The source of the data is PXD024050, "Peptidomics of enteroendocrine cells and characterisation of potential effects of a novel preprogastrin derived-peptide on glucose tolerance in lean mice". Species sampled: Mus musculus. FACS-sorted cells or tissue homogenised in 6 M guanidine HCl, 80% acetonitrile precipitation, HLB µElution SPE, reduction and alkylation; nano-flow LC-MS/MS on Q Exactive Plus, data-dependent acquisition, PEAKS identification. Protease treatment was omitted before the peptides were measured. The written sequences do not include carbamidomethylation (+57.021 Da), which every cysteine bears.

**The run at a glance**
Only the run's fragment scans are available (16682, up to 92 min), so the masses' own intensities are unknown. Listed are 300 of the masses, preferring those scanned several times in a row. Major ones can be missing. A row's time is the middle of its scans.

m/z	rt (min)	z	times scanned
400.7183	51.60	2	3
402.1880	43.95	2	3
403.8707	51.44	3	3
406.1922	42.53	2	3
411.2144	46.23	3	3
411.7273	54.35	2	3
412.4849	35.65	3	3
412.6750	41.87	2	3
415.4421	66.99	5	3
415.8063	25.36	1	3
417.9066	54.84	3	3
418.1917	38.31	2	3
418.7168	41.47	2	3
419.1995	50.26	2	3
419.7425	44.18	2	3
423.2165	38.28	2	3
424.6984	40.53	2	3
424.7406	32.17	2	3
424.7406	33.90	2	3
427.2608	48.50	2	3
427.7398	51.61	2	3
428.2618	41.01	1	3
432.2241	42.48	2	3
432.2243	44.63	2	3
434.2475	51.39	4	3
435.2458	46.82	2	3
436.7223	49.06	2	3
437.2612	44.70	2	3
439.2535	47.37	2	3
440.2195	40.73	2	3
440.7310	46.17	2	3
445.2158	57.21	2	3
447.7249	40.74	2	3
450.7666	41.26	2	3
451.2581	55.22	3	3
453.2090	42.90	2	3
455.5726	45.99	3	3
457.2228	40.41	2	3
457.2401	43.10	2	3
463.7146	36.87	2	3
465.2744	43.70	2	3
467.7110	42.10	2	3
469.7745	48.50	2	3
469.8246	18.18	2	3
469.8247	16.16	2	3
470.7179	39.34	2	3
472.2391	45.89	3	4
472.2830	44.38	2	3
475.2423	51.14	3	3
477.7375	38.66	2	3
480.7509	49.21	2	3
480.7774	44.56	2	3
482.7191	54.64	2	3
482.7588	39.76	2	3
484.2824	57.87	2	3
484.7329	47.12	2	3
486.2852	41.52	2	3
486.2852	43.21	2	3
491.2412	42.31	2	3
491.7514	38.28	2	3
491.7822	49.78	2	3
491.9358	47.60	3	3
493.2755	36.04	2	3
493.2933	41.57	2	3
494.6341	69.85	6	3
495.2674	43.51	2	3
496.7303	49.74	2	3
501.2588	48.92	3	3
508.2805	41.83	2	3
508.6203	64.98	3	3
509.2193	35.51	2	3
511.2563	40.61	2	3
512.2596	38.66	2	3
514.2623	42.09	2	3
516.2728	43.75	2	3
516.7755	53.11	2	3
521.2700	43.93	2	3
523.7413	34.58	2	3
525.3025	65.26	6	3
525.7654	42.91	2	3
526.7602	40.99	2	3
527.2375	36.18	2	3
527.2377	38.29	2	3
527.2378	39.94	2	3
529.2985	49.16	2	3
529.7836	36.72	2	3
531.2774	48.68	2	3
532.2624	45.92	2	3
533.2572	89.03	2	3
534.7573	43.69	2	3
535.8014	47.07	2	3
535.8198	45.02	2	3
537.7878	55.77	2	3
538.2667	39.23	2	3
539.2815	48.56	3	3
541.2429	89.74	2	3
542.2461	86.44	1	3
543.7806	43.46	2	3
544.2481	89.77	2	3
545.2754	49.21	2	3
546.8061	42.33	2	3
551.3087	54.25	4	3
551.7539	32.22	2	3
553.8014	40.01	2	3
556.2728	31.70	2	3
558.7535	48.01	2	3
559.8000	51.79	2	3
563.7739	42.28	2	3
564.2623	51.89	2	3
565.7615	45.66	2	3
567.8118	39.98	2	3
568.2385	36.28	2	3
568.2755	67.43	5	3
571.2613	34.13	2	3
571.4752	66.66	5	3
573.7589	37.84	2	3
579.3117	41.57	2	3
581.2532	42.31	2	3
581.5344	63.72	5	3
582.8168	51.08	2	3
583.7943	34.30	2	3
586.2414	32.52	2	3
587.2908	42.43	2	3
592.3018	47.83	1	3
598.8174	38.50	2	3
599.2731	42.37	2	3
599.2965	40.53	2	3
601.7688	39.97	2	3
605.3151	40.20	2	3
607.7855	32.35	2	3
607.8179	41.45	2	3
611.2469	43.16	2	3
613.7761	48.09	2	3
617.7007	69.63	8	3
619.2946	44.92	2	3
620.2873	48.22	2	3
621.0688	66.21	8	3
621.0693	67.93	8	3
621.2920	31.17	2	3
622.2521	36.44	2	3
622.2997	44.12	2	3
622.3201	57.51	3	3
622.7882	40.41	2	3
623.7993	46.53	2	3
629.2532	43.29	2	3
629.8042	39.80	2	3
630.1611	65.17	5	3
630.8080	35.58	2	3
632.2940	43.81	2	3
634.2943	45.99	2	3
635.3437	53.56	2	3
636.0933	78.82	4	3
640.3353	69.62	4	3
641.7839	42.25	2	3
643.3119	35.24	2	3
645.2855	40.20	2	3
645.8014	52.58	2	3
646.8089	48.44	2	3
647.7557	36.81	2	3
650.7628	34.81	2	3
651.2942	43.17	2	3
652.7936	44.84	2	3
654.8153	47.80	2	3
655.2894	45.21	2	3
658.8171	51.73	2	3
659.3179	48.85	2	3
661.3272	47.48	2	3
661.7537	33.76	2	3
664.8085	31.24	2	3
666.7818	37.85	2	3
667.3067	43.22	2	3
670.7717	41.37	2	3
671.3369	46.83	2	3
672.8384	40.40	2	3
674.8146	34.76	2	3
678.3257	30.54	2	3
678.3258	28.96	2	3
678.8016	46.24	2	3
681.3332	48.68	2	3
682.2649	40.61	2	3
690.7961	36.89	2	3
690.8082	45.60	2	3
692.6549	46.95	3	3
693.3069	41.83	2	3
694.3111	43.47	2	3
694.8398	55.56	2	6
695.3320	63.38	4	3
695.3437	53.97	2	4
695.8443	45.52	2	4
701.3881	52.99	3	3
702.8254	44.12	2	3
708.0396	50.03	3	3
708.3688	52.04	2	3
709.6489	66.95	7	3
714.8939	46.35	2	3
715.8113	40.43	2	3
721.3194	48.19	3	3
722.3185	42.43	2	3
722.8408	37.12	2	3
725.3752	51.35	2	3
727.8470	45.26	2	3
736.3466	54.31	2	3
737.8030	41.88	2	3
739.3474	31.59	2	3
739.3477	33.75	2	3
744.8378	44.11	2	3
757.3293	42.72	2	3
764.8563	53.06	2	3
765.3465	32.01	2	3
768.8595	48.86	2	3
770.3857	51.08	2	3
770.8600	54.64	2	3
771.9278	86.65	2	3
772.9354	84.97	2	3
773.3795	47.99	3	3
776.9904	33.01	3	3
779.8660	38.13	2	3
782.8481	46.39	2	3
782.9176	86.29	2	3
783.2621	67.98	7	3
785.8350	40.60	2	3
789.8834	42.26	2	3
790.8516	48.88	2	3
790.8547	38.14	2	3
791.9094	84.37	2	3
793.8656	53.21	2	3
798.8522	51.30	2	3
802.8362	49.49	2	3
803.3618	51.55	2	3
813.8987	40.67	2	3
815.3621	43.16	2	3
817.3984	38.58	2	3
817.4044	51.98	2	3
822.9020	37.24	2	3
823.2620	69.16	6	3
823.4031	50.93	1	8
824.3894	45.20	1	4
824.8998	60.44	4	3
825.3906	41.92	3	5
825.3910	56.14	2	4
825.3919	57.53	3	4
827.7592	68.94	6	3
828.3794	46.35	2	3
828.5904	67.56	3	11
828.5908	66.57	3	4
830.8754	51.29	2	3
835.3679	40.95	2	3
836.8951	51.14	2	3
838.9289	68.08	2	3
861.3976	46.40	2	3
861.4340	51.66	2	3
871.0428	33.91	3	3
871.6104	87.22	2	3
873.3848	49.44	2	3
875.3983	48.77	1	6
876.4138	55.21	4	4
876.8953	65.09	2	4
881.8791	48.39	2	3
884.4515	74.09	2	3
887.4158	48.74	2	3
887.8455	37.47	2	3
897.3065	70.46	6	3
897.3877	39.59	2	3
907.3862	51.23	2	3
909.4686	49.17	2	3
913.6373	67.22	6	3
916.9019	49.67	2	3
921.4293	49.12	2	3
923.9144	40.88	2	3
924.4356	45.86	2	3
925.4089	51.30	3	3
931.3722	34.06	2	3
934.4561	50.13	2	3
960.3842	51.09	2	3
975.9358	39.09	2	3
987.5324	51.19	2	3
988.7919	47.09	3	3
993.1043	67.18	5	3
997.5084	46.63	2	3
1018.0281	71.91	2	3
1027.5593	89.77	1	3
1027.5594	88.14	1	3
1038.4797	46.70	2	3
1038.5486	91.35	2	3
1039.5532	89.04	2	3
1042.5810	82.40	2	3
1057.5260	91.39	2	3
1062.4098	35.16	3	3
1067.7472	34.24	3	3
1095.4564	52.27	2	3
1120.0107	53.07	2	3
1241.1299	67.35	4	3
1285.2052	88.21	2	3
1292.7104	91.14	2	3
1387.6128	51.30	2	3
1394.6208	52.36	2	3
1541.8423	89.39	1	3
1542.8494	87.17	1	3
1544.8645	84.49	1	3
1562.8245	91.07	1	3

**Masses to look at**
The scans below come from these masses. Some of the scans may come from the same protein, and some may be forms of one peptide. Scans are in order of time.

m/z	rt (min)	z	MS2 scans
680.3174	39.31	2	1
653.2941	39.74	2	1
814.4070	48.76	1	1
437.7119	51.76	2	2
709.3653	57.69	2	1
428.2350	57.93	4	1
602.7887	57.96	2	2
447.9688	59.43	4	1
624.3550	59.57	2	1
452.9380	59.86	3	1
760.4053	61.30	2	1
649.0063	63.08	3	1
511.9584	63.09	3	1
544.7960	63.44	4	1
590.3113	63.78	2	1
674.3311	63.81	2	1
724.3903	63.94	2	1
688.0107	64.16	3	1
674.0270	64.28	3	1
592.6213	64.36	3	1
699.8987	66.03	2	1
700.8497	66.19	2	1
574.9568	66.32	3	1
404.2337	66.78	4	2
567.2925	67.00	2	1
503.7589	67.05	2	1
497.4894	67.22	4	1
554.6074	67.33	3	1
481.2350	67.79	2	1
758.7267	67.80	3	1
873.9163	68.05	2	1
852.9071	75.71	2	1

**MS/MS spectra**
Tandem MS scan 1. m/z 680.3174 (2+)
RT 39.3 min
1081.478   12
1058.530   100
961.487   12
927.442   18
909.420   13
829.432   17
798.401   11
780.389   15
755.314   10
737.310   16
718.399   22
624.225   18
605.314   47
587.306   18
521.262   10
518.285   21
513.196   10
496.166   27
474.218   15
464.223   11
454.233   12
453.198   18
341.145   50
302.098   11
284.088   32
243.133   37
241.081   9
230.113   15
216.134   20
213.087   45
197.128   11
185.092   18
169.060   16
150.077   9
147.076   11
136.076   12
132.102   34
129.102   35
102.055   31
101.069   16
Peak assignments:
Imm-Q	101.069
a1	102.055
y1	132.102
b2-H2O	169.060
internal-DP-CO	185.092
internal-DP	213.087
internal-SK	216.134
y2-H2O	243.133
b3-H2O	284.088
b3	302.098
internal-PDQ	341.145
internal-PDQL	454.233
internal-SKEE	474.218
b5-H2O	496.166
y4	518.285
y9-NH3 2+	521.262
y5-H2O	587.306
y5	605.314
b6-H2O	624.225
y6	718.399
b7-H2O	737.310
b7	755.314
y7-NH3	829.432
y8	961.487
y9	1058.530
b10-H2O	1081.478
Hits:
* EGDPDQLSKEEL (0.99)
Source protein: Protein S100-G (S100g, P97816)

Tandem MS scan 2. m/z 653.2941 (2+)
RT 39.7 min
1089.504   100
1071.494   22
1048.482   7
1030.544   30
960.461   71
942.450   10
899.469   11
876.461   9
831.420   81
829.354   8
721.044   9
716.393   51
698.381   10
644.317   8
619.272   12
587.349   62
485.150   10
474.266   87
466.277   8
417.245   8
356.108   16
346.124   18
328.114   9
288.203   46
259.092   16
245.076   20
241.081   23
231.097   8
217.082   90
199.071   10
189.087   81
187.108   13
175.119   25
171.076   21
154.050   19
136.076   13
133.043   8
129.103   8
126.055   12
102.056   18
Peak assignments:
Imm-E	102.056
y1	175.119
a2	189.087
b2-H2O	199.071
b2	217.082
internal-EE-CO	231.097
internal-EE-H2O	241.081
internal-ED	245.076
internal-EE	259.092
y2	288.203
b3-H2O	328.114
b3	346.124
y3	417.245
y4	474.266
y5	587.349
y6-H2O	698.381
y6	716.393
y7	831.420
y8-H2O	942.450
y8	960.461
y9-H2O	1071.494
y9	1089.504
Hits:
* SEEEDELGELR (0.99)
Source protein: Protein phosphatase 1 regulatory subunit 1B (Ppp1r1b, Q60829)

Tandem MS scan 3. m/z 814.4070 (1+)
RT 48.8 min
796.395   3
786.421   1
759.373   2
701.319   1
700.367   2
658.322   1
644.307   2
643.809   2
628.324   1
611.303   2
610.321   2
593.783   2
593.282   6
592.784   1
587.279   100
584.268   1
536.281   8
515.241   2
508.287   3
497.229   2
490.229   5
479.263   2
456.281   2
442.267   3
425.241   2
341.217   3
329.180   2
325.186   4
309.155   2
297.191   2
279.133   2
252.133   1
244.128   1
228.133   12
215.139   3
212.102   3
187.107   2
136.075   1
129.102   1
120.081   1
Peak assignments:
Imm-Y	136.075
internal-PGG	212.102
b3	228.133
internal-PPG	252.133
y2	279.133
a4	297.191
internal-PPGG	309.155
b4	325.186
b6	479.263
y5	490.229
a7	508.287
b7	536.281
y6	587.279
y7	700.367
parent-H2O	796.395
Hits:
* GGIPPGGPY (0.98)
Source protein: Peflin (Pef1, Q8BFY6)

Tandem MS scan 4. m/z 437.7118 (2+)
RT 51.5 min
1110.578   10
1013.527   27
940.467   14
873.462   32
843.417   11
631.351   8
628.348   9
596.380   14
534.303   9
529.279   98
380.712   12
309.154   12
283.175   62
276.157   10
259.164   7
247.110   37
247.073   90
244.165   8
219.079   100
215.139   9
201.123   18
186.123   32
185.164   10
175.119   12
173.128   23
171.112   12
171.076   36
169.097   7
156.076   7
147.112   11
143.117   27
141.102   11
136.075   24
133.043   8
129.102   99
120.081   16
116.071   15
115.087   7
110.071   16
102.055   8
Peak assignments:
a2	219.079
b2	247.073
y2	247.110
internal-PGK	283.175
y5	529.279
y6	628.348
Hits:
* DMVPGKPM (0.60)
* something else (0.40)
Source protein: Elongation factor 1-alpha 1 (Eef1a1, P10126), if the peptide is right

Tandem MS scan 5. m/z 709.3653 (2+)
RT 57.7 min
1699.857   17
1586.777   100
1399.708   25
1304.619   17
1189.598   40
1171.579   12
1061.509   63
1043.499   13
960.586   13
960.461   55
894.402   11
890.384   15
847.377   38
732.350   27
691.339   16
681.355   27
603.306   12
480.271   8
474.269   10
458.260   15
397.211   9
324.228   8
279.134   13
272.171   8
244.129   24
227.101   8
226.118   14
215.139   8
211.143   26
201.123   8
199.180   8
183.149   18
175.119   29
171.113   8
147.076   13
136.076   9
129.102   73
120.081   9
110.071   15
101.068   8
Peak assignments:
y1	175.119
a2	201.123
b4	458.260
y4	474.269
y5	603.306
y6	732.350
y7	847.377
y8	960.461
y9-H2O	1043.499
y9	1061.509
y10	1189.598
y11	1304.619
Hits:
* LDKTLDEEALDR (0.99)
Source protein: Sulfotransferase 1B1 (Sult1b1, Q9QWG7)

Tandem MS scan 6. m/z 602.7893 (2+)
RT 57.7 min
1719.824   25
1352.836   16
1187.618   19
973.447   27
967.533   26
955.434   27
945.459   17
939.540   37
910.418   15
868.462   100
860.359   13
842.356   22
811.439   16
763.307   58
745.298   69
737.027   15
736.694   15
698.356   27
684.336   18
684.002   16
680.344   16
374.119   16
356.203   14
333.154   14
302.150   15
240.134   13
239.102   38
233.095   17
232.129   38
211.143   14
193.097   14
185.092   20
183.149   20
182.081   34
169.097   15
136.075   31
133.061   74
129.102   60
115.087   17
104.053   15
Peak assignments:
Imm-M	104.053
y1	133.061
y2	232.129
a2	233.095
b3-H2O	374.119
b6-H2O	745.298
b6	763.307
b7-H2O	842.356
b7	860.359
b8-H2O	955.434
b8	973.447
Hits:
* EMMKENPLVN (0.90)
Source protein: Sulfotransferase 1B1 (Sult1b1, Q9QWG7)

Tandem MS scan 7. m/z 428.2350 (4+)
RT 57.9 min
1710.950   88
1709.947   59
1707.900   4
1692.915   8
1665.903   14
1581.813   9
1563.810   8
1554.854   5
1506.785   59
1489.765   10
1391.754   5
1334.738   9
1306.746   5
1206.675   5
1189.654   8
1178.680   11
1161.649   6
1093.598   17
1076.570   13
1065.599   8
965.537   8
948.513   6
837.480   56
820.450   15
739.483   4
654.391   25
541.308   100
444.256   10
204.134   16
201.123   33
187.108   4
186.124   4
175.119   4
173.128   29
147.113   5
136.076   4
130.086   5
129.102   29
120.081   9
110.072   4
Peak assignments:
b2-NH3 2+	120.081
y1-H2O	129.102
y1-NH3	130.086
y1	147.113
y2-H2O	186.124
y2-NH3	187.108
y2	204.134
b7-NH3	820.450
b7	837.480
b8-NH3	948.513
b8	965.537
a9	1065.599
b9-NH3	1076.570
b9	1093.598
a10	1178.680
b10-NH3	1189.654
b10	1206.675
a11	1306.746
b11	1334.738
b12	1391.754
b13-NH3	1489.765
b13	1506.785
b14	1563.810
Hits:
* RVGRRPDQQLQGDGK (0.99)
Source protein: SERPINE1 mRNA-binding protein 1 (Serbp1, Q9CY58)

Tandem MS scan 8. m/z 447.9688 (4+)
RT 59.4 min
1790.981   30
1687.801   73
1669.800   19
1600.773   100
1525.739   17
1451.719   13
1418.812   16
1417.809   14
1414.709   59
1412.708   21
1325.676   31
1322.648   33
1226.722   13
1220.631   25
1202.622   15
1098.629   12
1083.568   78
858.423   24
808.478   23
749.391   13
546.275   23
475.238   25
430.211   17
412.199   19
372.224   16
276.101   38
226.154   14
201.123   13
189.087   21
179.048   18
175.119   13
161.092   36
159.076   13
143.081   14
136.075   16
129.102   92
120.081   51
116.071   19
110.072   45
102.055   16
Peak assignments:
Imm-E	102.055
Imm-H	110.072
a2	161.092
y1	179.048
b2	189.087
internal-PK	226.154
y2	276.101
y7	858.423
y9	1083.568
y10-H2O	1202.622
y10	1220.631
y12	1414.709
y13-H2O	1525.739
y14	1600.773
y15-H2O	1669.800
y15	1687.801
Hits:
* TSGEGHHPKSKRPNPC (0.99)
Source protein: Protein phosphatase 1 regulatory subunit 1B (Ppp1r1b, Q60829)

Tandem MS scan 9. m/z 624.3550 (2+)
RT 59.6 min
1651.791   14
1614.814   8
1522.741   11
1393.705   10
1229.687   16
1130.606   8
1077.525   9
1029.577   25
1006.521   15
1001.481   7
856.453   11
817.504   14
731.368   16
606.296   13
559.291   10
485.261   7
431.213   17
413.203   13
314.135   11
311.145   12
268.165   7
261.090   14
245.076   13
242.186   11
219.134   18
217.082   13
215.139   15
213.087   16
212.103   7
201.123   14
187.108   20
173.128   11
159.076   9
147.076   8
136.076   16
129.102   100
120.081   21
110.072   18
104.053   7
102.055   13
Peak assignments:
Imm-Y	136.076
y2-H2O	201.123
y2	219.134
b2	242.186
internal-PDT	314.135
y4-H2O	413.203
y4	431.213
y10-NH3 2+	559.291
b7	817.504
y9	1006.521
b9	1029.577
b10	1130.606
Hits:
* IKKIGYNPDTV (0.90)
Source protein: Elongation factor 1-alpha 1 (Eef1a1, P10126)

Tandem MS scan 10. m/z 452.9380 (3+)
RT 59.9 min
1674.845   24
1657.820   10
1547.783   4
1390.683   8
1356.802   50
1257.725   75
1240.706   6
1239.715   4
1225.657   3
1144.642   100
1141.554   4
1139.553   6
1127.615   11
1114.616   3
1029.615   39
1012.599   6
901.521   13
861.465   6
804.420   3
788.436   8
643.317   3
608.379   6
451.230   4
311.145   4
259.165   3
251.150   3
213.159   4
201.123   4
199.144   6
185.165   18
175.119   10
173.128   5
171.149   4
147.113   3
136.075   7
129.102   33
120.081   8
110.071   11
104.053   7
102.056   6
Peak assignments:
Imm-E	102.056
y1	175.119
a2	185.165
b2	213.159
y5-NH3	643.317
y6	788.436
y7	901.521
y8	1029.615
y9-NH3	1127.615
y9	1144.642
y10-H2O	1239.715
y10-NH3	1240.706
y10	1257.725
parent	1356.802
Hits:
* VLDKLKAERER (0.99)
Source protein: Elongation factor 1-alpha 1 (Eef1a1, P10126) (or a close relative)

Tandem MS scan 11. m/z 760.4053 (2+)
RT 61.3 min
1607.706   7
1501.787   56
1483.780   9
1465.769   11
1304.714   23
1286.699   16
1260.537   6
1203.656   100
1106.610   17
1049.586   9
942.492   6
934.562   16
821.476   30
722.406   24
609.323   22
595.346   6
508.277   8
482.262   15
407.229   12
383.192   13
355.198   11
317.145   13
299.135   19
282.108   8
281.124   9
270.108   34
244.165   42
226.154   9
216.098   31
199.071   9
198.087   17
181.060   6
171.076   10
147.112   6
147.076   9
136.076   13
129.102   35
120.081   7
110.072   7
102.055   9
Peak assignments:
y1-H2O	129.102
Imm-Y	136.076
y1	147.112
b2-H2O	198.087
b2-NH3	199.071
b2	216.098
y2-H2O	226.154
y2	244.165
internal-PGD	270.108
b3-H2O	299.135
b3	317.145
internal-PGDI	383.192
y3	407.229
internal-PGDIV	482.262
y4	508.277
internal-PGDIVI	595.346
y5	609.323
y6	722.406
y7	821.476
y8	934.562
y9	1049.586
y10	1106.610
y11	1203.656
y12-H2O	1286.699
y12	1304.714
Hits:
* QSTPGDIVITTYPK (0.98)
Source protein: Sulfotransferase 1B1 (Sult1b1, Q9QWG7)

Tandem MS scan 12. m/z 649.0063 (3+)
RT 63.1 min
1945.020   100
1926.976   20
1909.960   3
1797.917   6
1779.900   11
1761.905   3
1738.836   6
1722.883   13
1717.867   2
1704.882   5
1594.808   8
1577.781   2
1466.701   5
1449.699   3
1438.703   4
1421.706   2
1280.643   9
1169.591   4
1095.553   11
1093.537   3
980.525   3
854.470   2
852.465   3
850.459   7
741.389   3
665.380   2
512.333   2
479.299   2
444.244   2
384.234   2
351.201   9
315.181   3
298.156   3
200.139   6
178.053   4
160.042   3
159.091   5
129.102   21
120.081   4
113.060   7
Peak assignments:
Imm-F	120.081
Imm-W	159.091
a2	200.139
y3	351.201
b3	384.234
y4	479.299
b4	512.333
y5	665.380
y7	850.459
b7	852.465
b9	980.525
y10	1093.537
b10	1095.553
b12	1280.643
b13-NH3	1449.699
b13	1466.701
b14-NH3	1577.781
b14	1594.808
b15-H2O	1704.882
y15	1717.867
b15	1722.883
b16-H2O	1761.905
b16	1779.900
Hits:
* NIRKPNEGADGQWKKGF (0.99)
Source protein: SERPINE1 mRNA-binding protein 1 (Serbp1, Q9CY58)

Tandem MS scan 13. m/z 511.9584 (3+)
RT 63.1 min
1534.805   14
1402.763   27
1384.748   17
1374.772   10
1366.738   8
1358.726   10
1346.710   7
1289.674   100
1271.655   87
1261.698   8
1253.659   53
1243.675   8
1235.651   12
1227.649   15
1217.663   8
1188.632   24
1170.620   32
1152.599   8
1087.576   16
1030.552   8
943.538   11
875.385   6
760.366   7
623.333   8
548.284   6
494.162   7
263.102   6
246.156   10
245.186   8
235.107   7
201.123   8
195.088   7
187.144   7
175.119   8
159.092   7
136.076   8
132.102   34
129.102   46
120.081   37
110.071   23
Peak assignments:
y1	132.102
internal-VT	201.123
y2	245.186
b9	943.538
b10	1030.552
b11	1087.576
b12-H2O	1170.620
b12	1188.632
b13-H2O	1271.655
b13	1289.674
a14	1374.772
b14-H2O	1384.748
b14	1402.763
Hits:
* KVTRKDGSASGTTLL (0.90)
Source protein: Elongation factor 1-alpha 1 (Eef1a1, P10126)

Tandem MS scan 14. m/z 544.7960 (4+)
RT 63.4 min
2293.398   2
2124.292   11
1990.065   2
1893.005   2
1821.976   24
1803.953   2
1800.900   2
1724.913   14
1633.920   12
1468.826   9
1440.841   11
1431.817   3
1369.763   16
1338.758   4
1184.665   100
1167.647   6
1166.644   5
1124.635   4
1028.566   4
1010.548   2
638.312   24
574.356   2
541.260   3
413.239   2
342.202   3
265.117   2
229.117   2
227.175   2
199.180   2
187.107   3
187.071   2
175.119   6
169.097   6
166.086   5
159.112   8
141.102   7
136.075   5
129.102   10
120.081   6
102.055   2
Peak assignments:
Imm-E	102.055
a2	159.112
b2-H2O	169.097
y1	175.119
b2	187.107
internal-LD	229.117
internal-PSQLD	541.260
internal-PPSQLD	638.312
y9-H2O	1166.644
y9-NH3	1167.647
y9	1184.665
y14	1724.913
y15-H2O	1803.953
y15	1821.976
y16	1893.005
y17	1990.065
Hits:
* SVPAPPSQLDPRQVEMIRR (0.90)
Source protein: Protein phosphatase 1 regulatory subunit 1B (Ppp1r1b, Q60829)

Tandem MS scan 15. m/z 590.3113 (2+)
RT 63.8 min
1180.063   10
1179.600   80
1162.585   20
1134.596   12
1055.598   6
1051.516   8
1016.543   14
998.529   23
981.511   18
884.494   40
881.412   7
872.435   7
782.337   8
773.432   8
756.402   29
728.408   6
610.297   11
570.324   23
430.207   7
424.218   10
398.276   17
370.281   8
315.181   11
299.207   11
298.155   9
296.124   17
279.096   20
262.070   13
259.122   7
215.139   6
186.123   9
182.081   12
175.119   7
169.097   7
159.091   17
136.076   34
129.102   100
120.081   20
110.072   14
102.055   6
Peak assignments:
Imm-Y	136.076
Imm-W	159.091
b2-NH3	169.097
y1	182.081
b2	186.123
y2-NH3	279.096
y2	296.124
b3	299.207
internal-WK	315.181
a4	370.281
b4	398.276
y3	424.218
internal-DWK	430.207
b6	570.324
y4	610.297
a7	728.408
b7	756.402
y6	782.337
y7	881.412
b8	884.494
b9-NH3	981.511
y9	1051.516
Hits:
* KGIVGDWKNY (0.99)
Source protein: Sulfotransferase 1B1 (Sult1b1, Q9QWG7)

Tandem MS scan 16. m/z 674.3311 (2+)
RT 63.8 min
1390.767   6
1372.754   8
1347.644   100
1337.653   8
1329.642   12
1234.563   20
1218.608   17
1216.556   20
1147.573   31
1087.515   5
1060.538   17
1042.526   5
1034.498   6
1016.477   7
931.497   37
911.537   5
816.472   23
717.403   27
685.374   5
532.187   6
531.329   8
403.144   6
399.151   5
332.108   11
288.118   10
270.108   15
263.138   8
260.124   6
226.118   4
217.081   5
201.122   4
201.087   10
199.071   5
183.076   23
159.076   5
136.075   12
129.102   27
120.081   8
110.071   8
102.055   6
Peak assignments:
a1	102.055
internal-AS	159.076
b2-H2O	183.076
internal-SE-H2O	199.071
b2	201.087
internal-SE	217.081
a3	260.124
b3-H2O	270.108
b3	288.118
internal-SED	332.108
b4-H2O	399.151
internal-ASED	403.144
y4	531.329
b5	532.187
y5	717.403
y6	816.472
y7	931.497
y8-H2O	1042.526
y8	1060.538
y9	1147.573
b10	1216.556
y10	1218.608
parent	1347.644
Hits:
* [Acetyl]-SASEDVWRKDL (0.99)
Source protein: Sulfotransferase 1B1 (Sult1b1, Q9QWG7)

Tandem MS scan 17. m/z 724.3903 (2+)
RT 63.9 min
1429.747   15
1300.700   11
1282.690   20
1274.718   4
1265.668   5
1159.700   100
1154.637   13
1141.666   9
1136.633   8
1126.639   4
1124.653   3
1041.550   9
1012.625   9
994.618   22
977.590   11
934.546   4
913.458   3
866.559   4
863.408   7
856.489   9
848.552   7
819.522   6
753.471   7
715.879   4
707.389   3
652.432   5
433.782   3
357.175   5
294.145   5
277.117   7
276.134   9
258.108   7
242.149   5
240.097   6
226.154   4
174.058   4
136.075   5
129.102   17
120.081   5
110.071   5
Peak assignments:
Imm-F	120.081
b1	174.058
internal-PK	226.154
internal-IQ	242.149
y2-H2O	276.134
y2-NH3	277.117
y2	294.145
parent-NH3 2+	715.879
internal-PKDRKK	753.471
y6	819.522
b7	913.458
y7	934.546
b8	1041.550
a9	1126.639
b9-H2O	1136.633
b9	1154.637
y9	1159.700
b10-NH3	1265.668
y10	1274.718
b10	1282.690
Hits:
* [Acetyl]-MDPKDRKKIQF (0.99)
Source protein: Protein phosphatase 1 regulatory subunit 1B (Ppp1r1b, Q60829)

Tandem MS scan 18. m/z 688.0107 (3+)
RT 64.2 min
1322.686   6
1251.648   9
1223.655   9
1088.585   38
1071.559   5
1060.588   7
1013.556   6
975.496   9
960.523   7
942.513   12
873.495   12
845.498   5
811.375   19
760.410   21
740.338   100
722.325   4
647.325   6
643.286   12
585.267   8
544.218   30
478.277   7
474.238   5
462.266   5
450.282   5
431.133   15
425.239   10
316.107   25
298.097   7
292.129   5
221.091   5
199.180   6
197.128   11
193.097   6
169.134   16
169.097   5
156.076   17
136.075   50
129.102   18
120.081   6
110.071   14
Peak assignments:
Imm-H	110.071
Imm-Y	136.075
y1	156.076
internal-AP	169.097
internal-PV-CO	169.134
internal-GY-CO	193.097
internal-PV	197.128
a2	199.180
internal-GY	221.091
internal-AGY	292.129
y2-H2O	298.097
y2	316.107
internal-PVLD	425.239
y3	431.133
a4	450.282
b4	478.277
y4	544.218
internal-PVLDC	585.267
y5	643.286
y6-H2O	722.325
y6	740.338
b7	760.410
y7	811.375
a8	845.498
b8	873.495
b9-H2O	942.513
b9	960.523
b10-H2O	1013.556
a11	1060.588
b11-NH3	1071.559
b11	1088.585
a12	1223.655
b12	1251.648
b13	1322.686
Hits:
* ILNHPGQISAGYAPVLDCH (0.99)
Source protein: Elongation factor 1-alpha 1 (Eef1a1, P10126)

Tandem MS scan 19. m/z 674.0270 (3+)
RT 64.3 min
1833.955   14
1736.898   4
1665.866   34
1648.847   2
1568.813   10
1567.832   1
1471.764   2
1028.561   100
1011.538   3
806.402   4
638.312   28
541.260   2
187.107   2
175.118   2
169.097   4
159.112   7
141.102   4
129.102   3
Compared with scan 14, this peptide measures about 156.10 Da lighter. Shared peaks include that scan's b2 and y1. Shifted by that mass: that scan's y9 to 1028.561 (y8 here), y14 to 1568.813 (y13 here), y15 to 1665.866 (y14 here), y16 to 1736.898 (y15 here), y17 to 1833.955 (y16 here).
Peak assignments:
a2	159.112
b2-H2O	169.097
y1	175.118
b2	187.107
internal-PSQLD	541.260
internal-PPSQLD	638.312
y8-NH3	1011.538
y8	1028.561
y12	1471.764
y13	1568.813
y14-NH3	1648.847
y14	1665.866
y15	1736.898
y16	1833.955
Hits:
* SVPAPPSQLDPRQVEMIR (0.90)
Source protein: Protein phosphatase 1 regulatory subunit 1B (Ppp1r1b, Q60829)

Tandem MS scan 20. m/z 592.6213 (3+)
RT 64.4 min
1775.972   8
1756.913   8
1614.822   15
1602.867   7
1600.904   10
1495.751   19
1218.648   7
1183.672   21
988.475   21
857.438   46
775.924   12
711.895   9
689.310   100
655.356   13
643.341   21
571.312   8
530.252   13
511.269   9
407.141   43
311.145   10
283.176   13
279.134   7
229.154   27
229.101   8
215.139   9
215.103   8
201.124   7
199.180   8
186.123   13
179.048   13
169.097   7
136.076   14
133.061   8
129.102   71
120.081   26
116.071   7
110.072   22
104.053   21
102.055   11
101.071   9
Peak assignments:
Imm-M	104.053
y1	179.048
internal-PGK	283.176
y3	407.141
internal-PGKPM	511.269
b6	530.252
b7	643.341
y6	689.310
b9	857.438
b10	988.475
Hits:
* KSGDAAIVDMVPGKPMC (0.90)
Source protein: Elongation factor 1-alpha 1 (Eef1a1, P10126)

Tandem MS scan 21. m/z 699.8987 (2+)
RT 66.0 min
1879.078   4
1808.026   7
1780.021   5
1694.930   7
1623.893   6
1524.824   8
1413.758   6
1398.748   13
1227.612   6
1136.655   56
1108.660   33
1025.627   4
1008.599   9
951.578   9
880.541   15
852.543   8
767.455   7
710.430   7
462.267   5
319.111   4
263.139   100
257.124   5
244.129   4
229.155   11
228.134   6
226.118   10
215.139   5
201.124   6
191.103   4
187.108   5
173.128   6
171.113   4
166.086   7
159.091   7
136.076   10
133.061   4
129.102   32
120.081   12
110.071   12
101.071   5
Peak assignments:
Imm-Q	101.071
Imm-F	120.081
a2	129.102
y1	166.086
internal-VA	171.113
internal-QP	226.118
b3	228.134
internal-AGQ	257.124
y2	263.139
b7	710.430
b8	767.455
a9	852.543
b9	880.541
b10	951.578
b11	1008.599
a12	1108.660
b12	1136.655
Hits:
* GVAVRVQGIAGQPF (0.99)
Source protein: Cingulin (Cgn, P59242)

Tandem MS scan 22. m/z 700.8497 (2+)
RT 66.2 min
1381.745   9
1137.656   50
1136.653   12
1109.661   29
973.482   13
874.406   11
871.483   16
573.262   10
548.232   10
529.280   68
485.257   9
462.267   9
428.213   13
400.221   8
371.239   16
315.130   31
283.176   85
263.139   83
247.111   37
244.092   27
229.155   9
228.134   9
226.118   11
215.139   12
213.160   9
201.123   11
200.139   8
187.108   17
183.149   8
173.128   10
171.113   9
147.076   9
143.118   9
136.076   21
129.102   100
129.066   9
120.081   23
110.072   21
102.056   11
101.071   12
Peak assignments:
b3	244.092
y2	247.111
internal-PGK	283.176
b4	315.130
a5	400.221
b5	428.213
y5	529.280
y8	874.406
y9	973.482
Hits:
* GDAAIVDMVPGKPM (0.90)
Source protein: Elongation factor 1-alpha 1 (Eef1a1, P10126)

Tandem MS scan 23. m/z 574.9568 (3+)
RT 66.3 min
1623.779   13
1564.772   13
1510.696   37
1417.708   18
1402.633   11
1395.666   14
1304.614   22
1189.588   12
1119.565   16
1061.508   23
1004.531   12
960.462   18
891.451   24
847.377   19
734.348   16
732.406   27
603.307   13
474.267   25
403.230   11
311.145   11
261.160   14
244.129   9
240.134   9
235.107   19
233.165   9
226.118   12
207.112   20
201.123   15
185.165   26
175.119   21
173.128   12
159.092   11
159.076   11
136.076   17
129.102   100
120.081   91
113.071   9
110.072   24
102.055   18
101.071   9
Against scan 5, the neutral mass is about 305.13 Da heavier. The peaks in common include scan 5's y1, y4, y5, y7, y8, y9, y10 and y11.
Peak assignments:
Imm-E	102.055
Imm-F	120.081
b2	159.076
y1	175.119
y3	403.230
y4	474.267
y5	603.307
y7	847.377
y8	960.462
y9	1061.508
y10	1189.588
y11	1304.614
y12	1417.708
y13	1564.772
Hits:
* ASFLDKTLDEEALDR (0.99)
Source protein: Sulfotransferase 1B1 (Sult1b1, Q9QWG7)

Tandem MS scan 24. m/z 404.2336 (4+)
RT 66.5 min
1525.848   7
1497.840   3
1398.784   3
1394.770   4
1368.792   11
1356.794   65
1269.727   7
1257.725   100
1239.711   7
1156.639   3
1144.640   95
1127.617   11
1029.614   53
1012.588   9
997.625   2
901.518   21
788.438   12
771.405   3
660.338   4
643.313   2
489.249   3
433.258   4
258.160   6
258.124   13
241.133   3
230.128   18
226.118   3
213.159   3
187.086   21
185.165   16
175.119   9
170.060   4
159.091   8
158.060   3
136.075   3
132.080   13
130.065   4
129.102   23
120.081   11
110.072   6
Relative to scan 10, the neutral mass is about 257.11 Da heavier. Shared peaks include that scan's y1, y6, y7, y8, y9 and y10.
Peak assignments:
Imm-W	159.091
y1	175.119
internal-VL-CO	185.165
internal-VL	213.159
a2	230.128
b2	258.124
y5-NH3	643.313
y5	660.338
y6-NH3	771.405
y6	788.438
y7	901.518
y8-NH3	1012.588
y8	1029.614
y9-NH3	1127.617
y9	1144.640
y10-H2O	1239.711
y10	1257.725
y11	1356.794
y12-NH3	1525.848
Hits:
* AWVLDKLKAERER (0.98)
Source protein: Elongation factor 1-alpha 1 (Eef1a1, P10126) (or a close relative)

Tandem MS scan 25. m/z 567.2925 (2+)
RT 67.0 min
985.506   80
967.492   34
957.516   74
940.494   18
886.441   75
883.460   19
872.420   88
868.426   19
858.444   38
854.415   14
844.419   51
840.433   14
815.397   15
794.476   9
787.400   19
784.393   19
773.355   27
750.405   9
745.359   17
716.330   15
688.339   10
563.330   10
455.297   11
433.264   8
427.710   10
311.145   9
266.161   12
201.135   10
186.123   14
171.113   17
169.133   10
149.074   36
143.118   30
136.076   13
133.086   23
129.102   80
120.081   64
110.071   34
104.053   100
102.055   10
Peak assignments:
Imm-M	104.053
Imm-H	110.071
Imm-F	120.081
internal-GL-CO	143.118
y1	149.074
internal-GL	171.113
b2	266.161
b8-H2O 2+	427.710
a6	688.339
b6	716.330
b7	815.397
b8-H2O	854.415
y8	868.426
b8	872.420
a9	957.516
b9-H2O	967.492
b9	985.506
Hits:
* HKTDSFVGLM-[Amidated] (0.85)
* something else (0.15)
Source protein: Protachykinin-1 (Tac1, P41539)

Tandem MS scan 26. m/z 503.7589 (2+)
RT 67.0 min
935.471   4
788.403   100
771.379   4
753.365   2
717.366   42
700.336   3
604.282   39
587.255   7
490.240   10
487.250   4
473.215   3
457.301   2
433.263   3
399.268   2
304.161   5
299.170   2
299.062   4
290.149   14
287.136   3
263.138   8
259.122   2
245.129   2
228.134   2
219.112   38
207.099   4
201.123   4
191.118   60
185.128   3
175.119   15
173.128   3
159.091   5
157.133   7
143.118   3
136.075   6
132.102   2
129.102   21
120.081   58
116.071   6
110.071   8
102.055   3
Peak assignments:
Imm-E	102.055
Imm-F	120.081
internal-AL-CO	157.133
Imm-W	159.091
y1	175.119
internal-AL	185.128
a2	191.118
b2	219.112
internal-LN	228.134
y2-NH3	287.136
b3	290.149
internal-ALN	299.170
y2	304.161
y3-NH3	473.215
y3	490.240
y4-NH3	587.255
y4	604.282
y5-NH3	700.336
y5	717.366
y6-NH3	771.379
y6	788.403
y7	935.471
Hits:
* AFALNWER (0.99)
Source protein: Sulfotransferase 1B1 (Sult1b1, Q9QWG7)

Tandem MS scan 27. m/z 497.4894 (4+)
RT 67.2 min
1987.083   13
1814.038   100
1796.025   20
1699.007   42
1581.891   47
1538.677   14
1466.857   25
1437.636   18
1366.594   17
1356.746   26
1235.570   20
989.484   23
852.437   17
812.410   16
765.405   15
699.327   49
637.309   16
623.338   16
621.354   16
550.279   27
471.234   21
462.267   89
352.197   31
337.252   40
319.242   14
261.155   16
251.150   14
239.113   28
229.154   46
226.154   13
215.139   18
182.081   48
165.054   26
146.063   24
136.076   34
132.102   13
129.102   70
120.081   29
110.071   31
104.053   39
Peak assignments:
Imm-M	104.053
Imm-H	110.071
Imm-F	120.081
b2	239.113
b3	352.197
y4	550.279
y5	637.309
y6	765.405
y7	852.437
y8	989.484
y10	1235.570
y11	1366.594
b13	1437.636
y13	1538.677
Hits:
* THLPTAMMDHSKSPFMR (0.99)
Source protein: Sulfotransferase 1B1 (Sult1b1, Q9QWG7)

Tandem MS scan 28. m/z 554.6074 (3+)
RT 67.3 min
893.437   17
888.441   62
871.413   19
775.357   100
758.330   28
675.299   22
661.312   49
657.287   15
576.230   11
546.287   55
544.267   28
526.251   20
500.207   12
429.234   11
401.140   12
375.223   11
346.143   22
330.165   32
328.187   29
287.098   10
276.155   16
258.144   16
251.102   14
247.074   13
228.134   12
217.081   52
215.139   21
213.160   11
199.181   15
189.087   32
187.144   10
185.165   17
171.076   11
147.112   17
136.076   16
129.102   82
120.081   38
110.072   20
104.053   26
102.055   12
Peak assignments:
Imm-E	102.055
Imm-M	104.053
y1-H2O	129.102
y1	147.112
internal-IV-CO	185.165
a2	189.087
internal-IV	213.160
b2	217.081
internal-LN	228.134
internal-DM	247.074
y2-H2O	258.144
y2	276.155
internal-NDG	287.098
internal-IVD	328.187
b3	330.165
internal-VDM	346.143
y3	375.223
internal-NDGN	401.140
b4	429.234
b5-H2O	526.251
y5	546.287
b6-H2O	657.287
y6	661.312
b6	675.299
y7-NH3	758.330
y7	775.357
y8-NH3	871.413
y8	888.441
Hits:
* SEIVDMVLNDGNVEK (0.99)
Source protein: Sulfotransferase 1B1 (Sult1b1, Q9QWG7)

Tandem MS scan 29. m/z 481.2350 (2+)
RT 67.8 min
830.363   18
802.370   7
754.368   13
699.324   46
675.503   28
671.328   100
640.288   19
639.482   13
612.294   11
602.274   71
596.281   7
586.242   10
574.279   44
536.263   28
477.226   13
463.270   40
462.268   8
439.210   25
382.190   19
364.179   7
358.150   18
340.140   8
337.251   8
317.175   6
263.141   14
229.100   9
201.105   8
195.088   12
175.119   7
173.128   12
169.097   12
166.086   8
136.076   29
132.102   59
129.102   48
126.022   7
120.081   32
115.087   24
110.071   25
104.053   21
Peak assignments:
Imm-M	104.053
Imm-H	110.071
y1	132.102
Imm-Y	136.076
y2	263.141
internal-HGY	358.150
b3-H2O	364.179
b3	382.190
b4	439.210
a5	574.279
b5	602.274
a6	671.328
b6	699.324
a7	802.370
b7	830.363
Hits:
* MIHGYPMI (0.90)
Source protein: Sulfotransferase 1B1 (Sult1b1, Q9QWG7)

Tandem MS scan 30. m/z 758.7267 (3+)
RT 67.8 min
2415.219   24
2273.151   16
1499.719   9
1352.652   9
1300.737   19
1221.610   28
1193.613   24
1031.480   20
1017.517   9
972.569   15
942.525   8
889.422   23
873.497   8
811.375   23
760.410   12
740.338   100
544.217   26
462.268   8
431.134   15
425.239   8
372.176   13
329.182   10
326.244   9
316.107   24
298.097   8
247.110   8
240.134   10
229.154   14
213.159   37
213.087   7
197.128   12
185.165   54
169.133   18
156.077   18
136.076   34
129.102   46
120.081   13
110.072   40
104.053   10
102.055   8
Relative to scan 18, this peptide measures about 212.15 Da heavier. The peaks in common include that scan's y1, y2, y3, y4, y6 and y7. Shifted by that mass: that scan's b7 to 972.569 (b9 here), b11 to 1300.737 (b13 here).
Peak assignments:
Imm-H	110.072
Imm-Y	136.076
y1	156.077
internal-PV-CO	169.133
a2	185.165
internal-PV	197.128
b2	213.159
y2-H2O	298.097
y2	316.107
b3	326.244
internal-QIS	329.182
internal-PVLD	425.239
y3	431.134
y4	544.217
y6	740.338
y7	811.375
b9	972.569
b13	1300.737
Hits:
* VIILNHPGQISAGYAPVLDCH (0.99)
Source protein: Elongation factor 1-alpha 1 (Eef1a1, P10126)

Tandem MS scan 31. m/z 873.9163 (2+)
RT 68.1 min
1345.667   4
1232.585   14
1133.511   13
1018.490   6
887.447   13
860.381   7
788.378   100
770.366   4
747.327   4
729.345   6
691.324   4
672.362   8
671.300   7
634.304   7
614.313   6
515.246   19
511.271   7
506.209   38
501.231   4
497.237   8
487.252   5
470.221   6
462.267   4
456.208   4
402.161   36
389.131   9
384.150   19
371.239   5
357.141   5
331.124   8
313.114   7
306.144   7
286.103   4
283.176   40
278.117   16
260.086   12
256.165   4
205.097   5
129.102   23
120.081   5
Peak assignments:
internal-AAI	256.165
b3	260.086
y2	278.117
internal-PGK	283.176
b4-H2O	313.114
b4	331.124
b5-H2O	384.150
internal-PMC	389.131
b5	402.161
a6	487.252
b6-H2O	497.237
y9-NH3 2+	501.231
y4	506.209
internal-PGKPM	511.271
b6	515.246
b7	614.313
y5	634.304
internal-PGKPMC	671.300
y6	691.324
b8	729.345
y7	788.378
b9	860.381
y8	887.447
y9	1018.490
y10	1133.511
y11	1232.585
y12	1345.667
Hits:
* SGDAAIVDMVPGKPMCV (0.99)
Source protein: Elongation factor 1-alpha 1 (Eef1a1, P10126)

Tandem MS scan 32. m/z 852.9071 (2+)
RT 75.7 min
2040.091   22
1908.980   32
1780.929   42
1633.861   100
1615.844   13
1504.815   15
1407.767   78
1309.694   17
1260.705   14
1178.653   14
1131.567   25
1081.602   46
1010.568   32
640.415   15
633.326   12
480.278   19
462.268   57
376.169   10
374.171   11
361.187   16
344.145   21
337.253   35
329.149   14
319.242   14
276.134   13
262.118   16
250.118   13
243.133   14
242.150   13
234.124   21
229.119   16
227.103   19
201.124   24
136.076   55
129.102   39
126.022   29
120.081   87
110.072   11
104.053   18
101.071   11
Peak assignments:
Imm-M	104.053
Imm-F	120.081
Imm-Y	136.076
a2	234.124
b2	262.118
y2	329.149
internal-EDV	344.145
b3	361.187
b10	1131.567
Hits:
* NFVKLEDVADMNYF (0.90)
Source protein: Long-chain-fatty-acid--CoA ligase 5 (Acsl5, Q8JZR0)

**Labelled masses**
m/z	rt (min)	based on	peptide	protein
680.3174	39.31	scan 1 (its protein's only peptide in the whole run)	EGDPDQLSKEEL	S100g (rests on one peptide)
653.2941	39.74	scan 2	SEEEDELGELR	Ppp1r1b
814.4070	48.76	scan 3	GGIPPGGPY	Pef1
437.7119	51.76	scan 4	DMVPGKPM (uncertain)	Eef1a1, if the peptide is right
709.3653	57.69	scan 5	LDKTLDEEALDR	Sult1b1
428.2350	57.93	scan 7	RVGRRPDQQLQGDGK	Serbp1
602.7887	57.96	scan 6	EMMKENPLVN	Sult1b1
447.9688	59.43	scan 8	TSGEGHHPKSKRPNPC	Ppp1r1b
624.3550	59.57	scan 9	IKKIGYNPDTV	Eef1a1
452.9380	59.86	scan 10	VLDKLKAERER	Eef1a1 (or a close relative)
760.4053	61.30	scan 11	QSTPGDIVITTYPK	Sult1b1
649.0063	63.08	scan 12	NIRKPNEGADGQWKKGF	Serbp1
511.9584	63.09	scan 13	KVTRKDGSASGTTLL	Eef1a1
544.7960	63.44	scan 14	SVPAPPSQLDPRQVEMIRR	Ppp1r1b
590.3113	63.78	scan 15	KGIVGDWKNY	Sult1b1
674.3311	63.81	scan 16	[Acetyl]-SASEDVWRKDL	Sult1b1
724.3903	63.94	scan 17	[Acetyl]-MDPKDRKKIQF	Ppp1r1b
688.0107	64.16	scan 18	ILNHPGQISAGYAPVLDCH	Eef1a1
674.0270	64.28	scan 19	SVPAPPSQLDPRQVEMIR	Ppp1r1b
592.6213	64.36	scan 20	KSGDAAIVDMVPGKPMC	Eef1a1
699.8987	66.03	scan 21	GVAVRVQGIAGQPF	Cgn
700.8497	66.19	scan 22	GDAAIVDMVPGKPM	Eef1a1
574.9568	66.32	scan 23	ASFLDKTLDEEALDR	Sult1b1
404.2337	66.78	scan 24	AWVLDKLKAERER	Eef1a1 (or a close relative)
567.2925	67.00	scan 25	HKTDSFVGLM-[Amidated]	Tac1
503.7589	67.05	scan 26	AFALNWER	Sult1b1
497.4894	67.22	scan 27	THLPTAMMDHSKSPFMR	Sult1b1
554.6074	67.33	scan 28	SEIVDMVLNDGNVEK	Sult1b1
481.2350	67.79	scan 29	MIHGYPMI	Sult1b1
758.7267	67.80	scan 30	VIILNHPGQISAGYAPVLDCH	Eef1a1
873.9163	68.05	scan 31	SGDAAIVDMVPGKPMCV	Eef1a1
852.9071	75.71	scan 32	NFVKLEDVADMNYF	Acsl5

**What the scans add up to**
- Scans 2, 8, 14, 17 and 19: 5 peptides of Protein phosphatase 1 regulatory subunit 1B (Ppp1r1b, Q60829). These scans cover residues 1-30, 57-72 and 97-107 of its 194 residues.
- Scans 5, 6, 11, 15, 16, 23, 26, 27, 28 and 29: 10 peptides of Sulfotransferase 1B1 (Sult1b1, Q9QWG7). These scans cover residues 2-12, 14-21, 23-30, 35-48, 55-69, 209-223, 231-240 and 242-268 of its 299 residues.
- Scans 7 and 12: 2 peptides of SERPINE1 mRNA-binding protein 1 (Serbp1, Q9CY58). These scans cover residues 108-122 and 306-322 of its 407 residues.
- Scans 9, 10, 13, 18, 20, 22, 24, 30 and 31: 9 peptides of Elongation factor 1-alpha 1 (Eef1a1, P10126). These scans cover residues 57-69, 178-188, 215-229, 344-364 and 395-412 of its 462 residues. 2 of the peptides could also come from a close relative. Scan 4 may belong here too.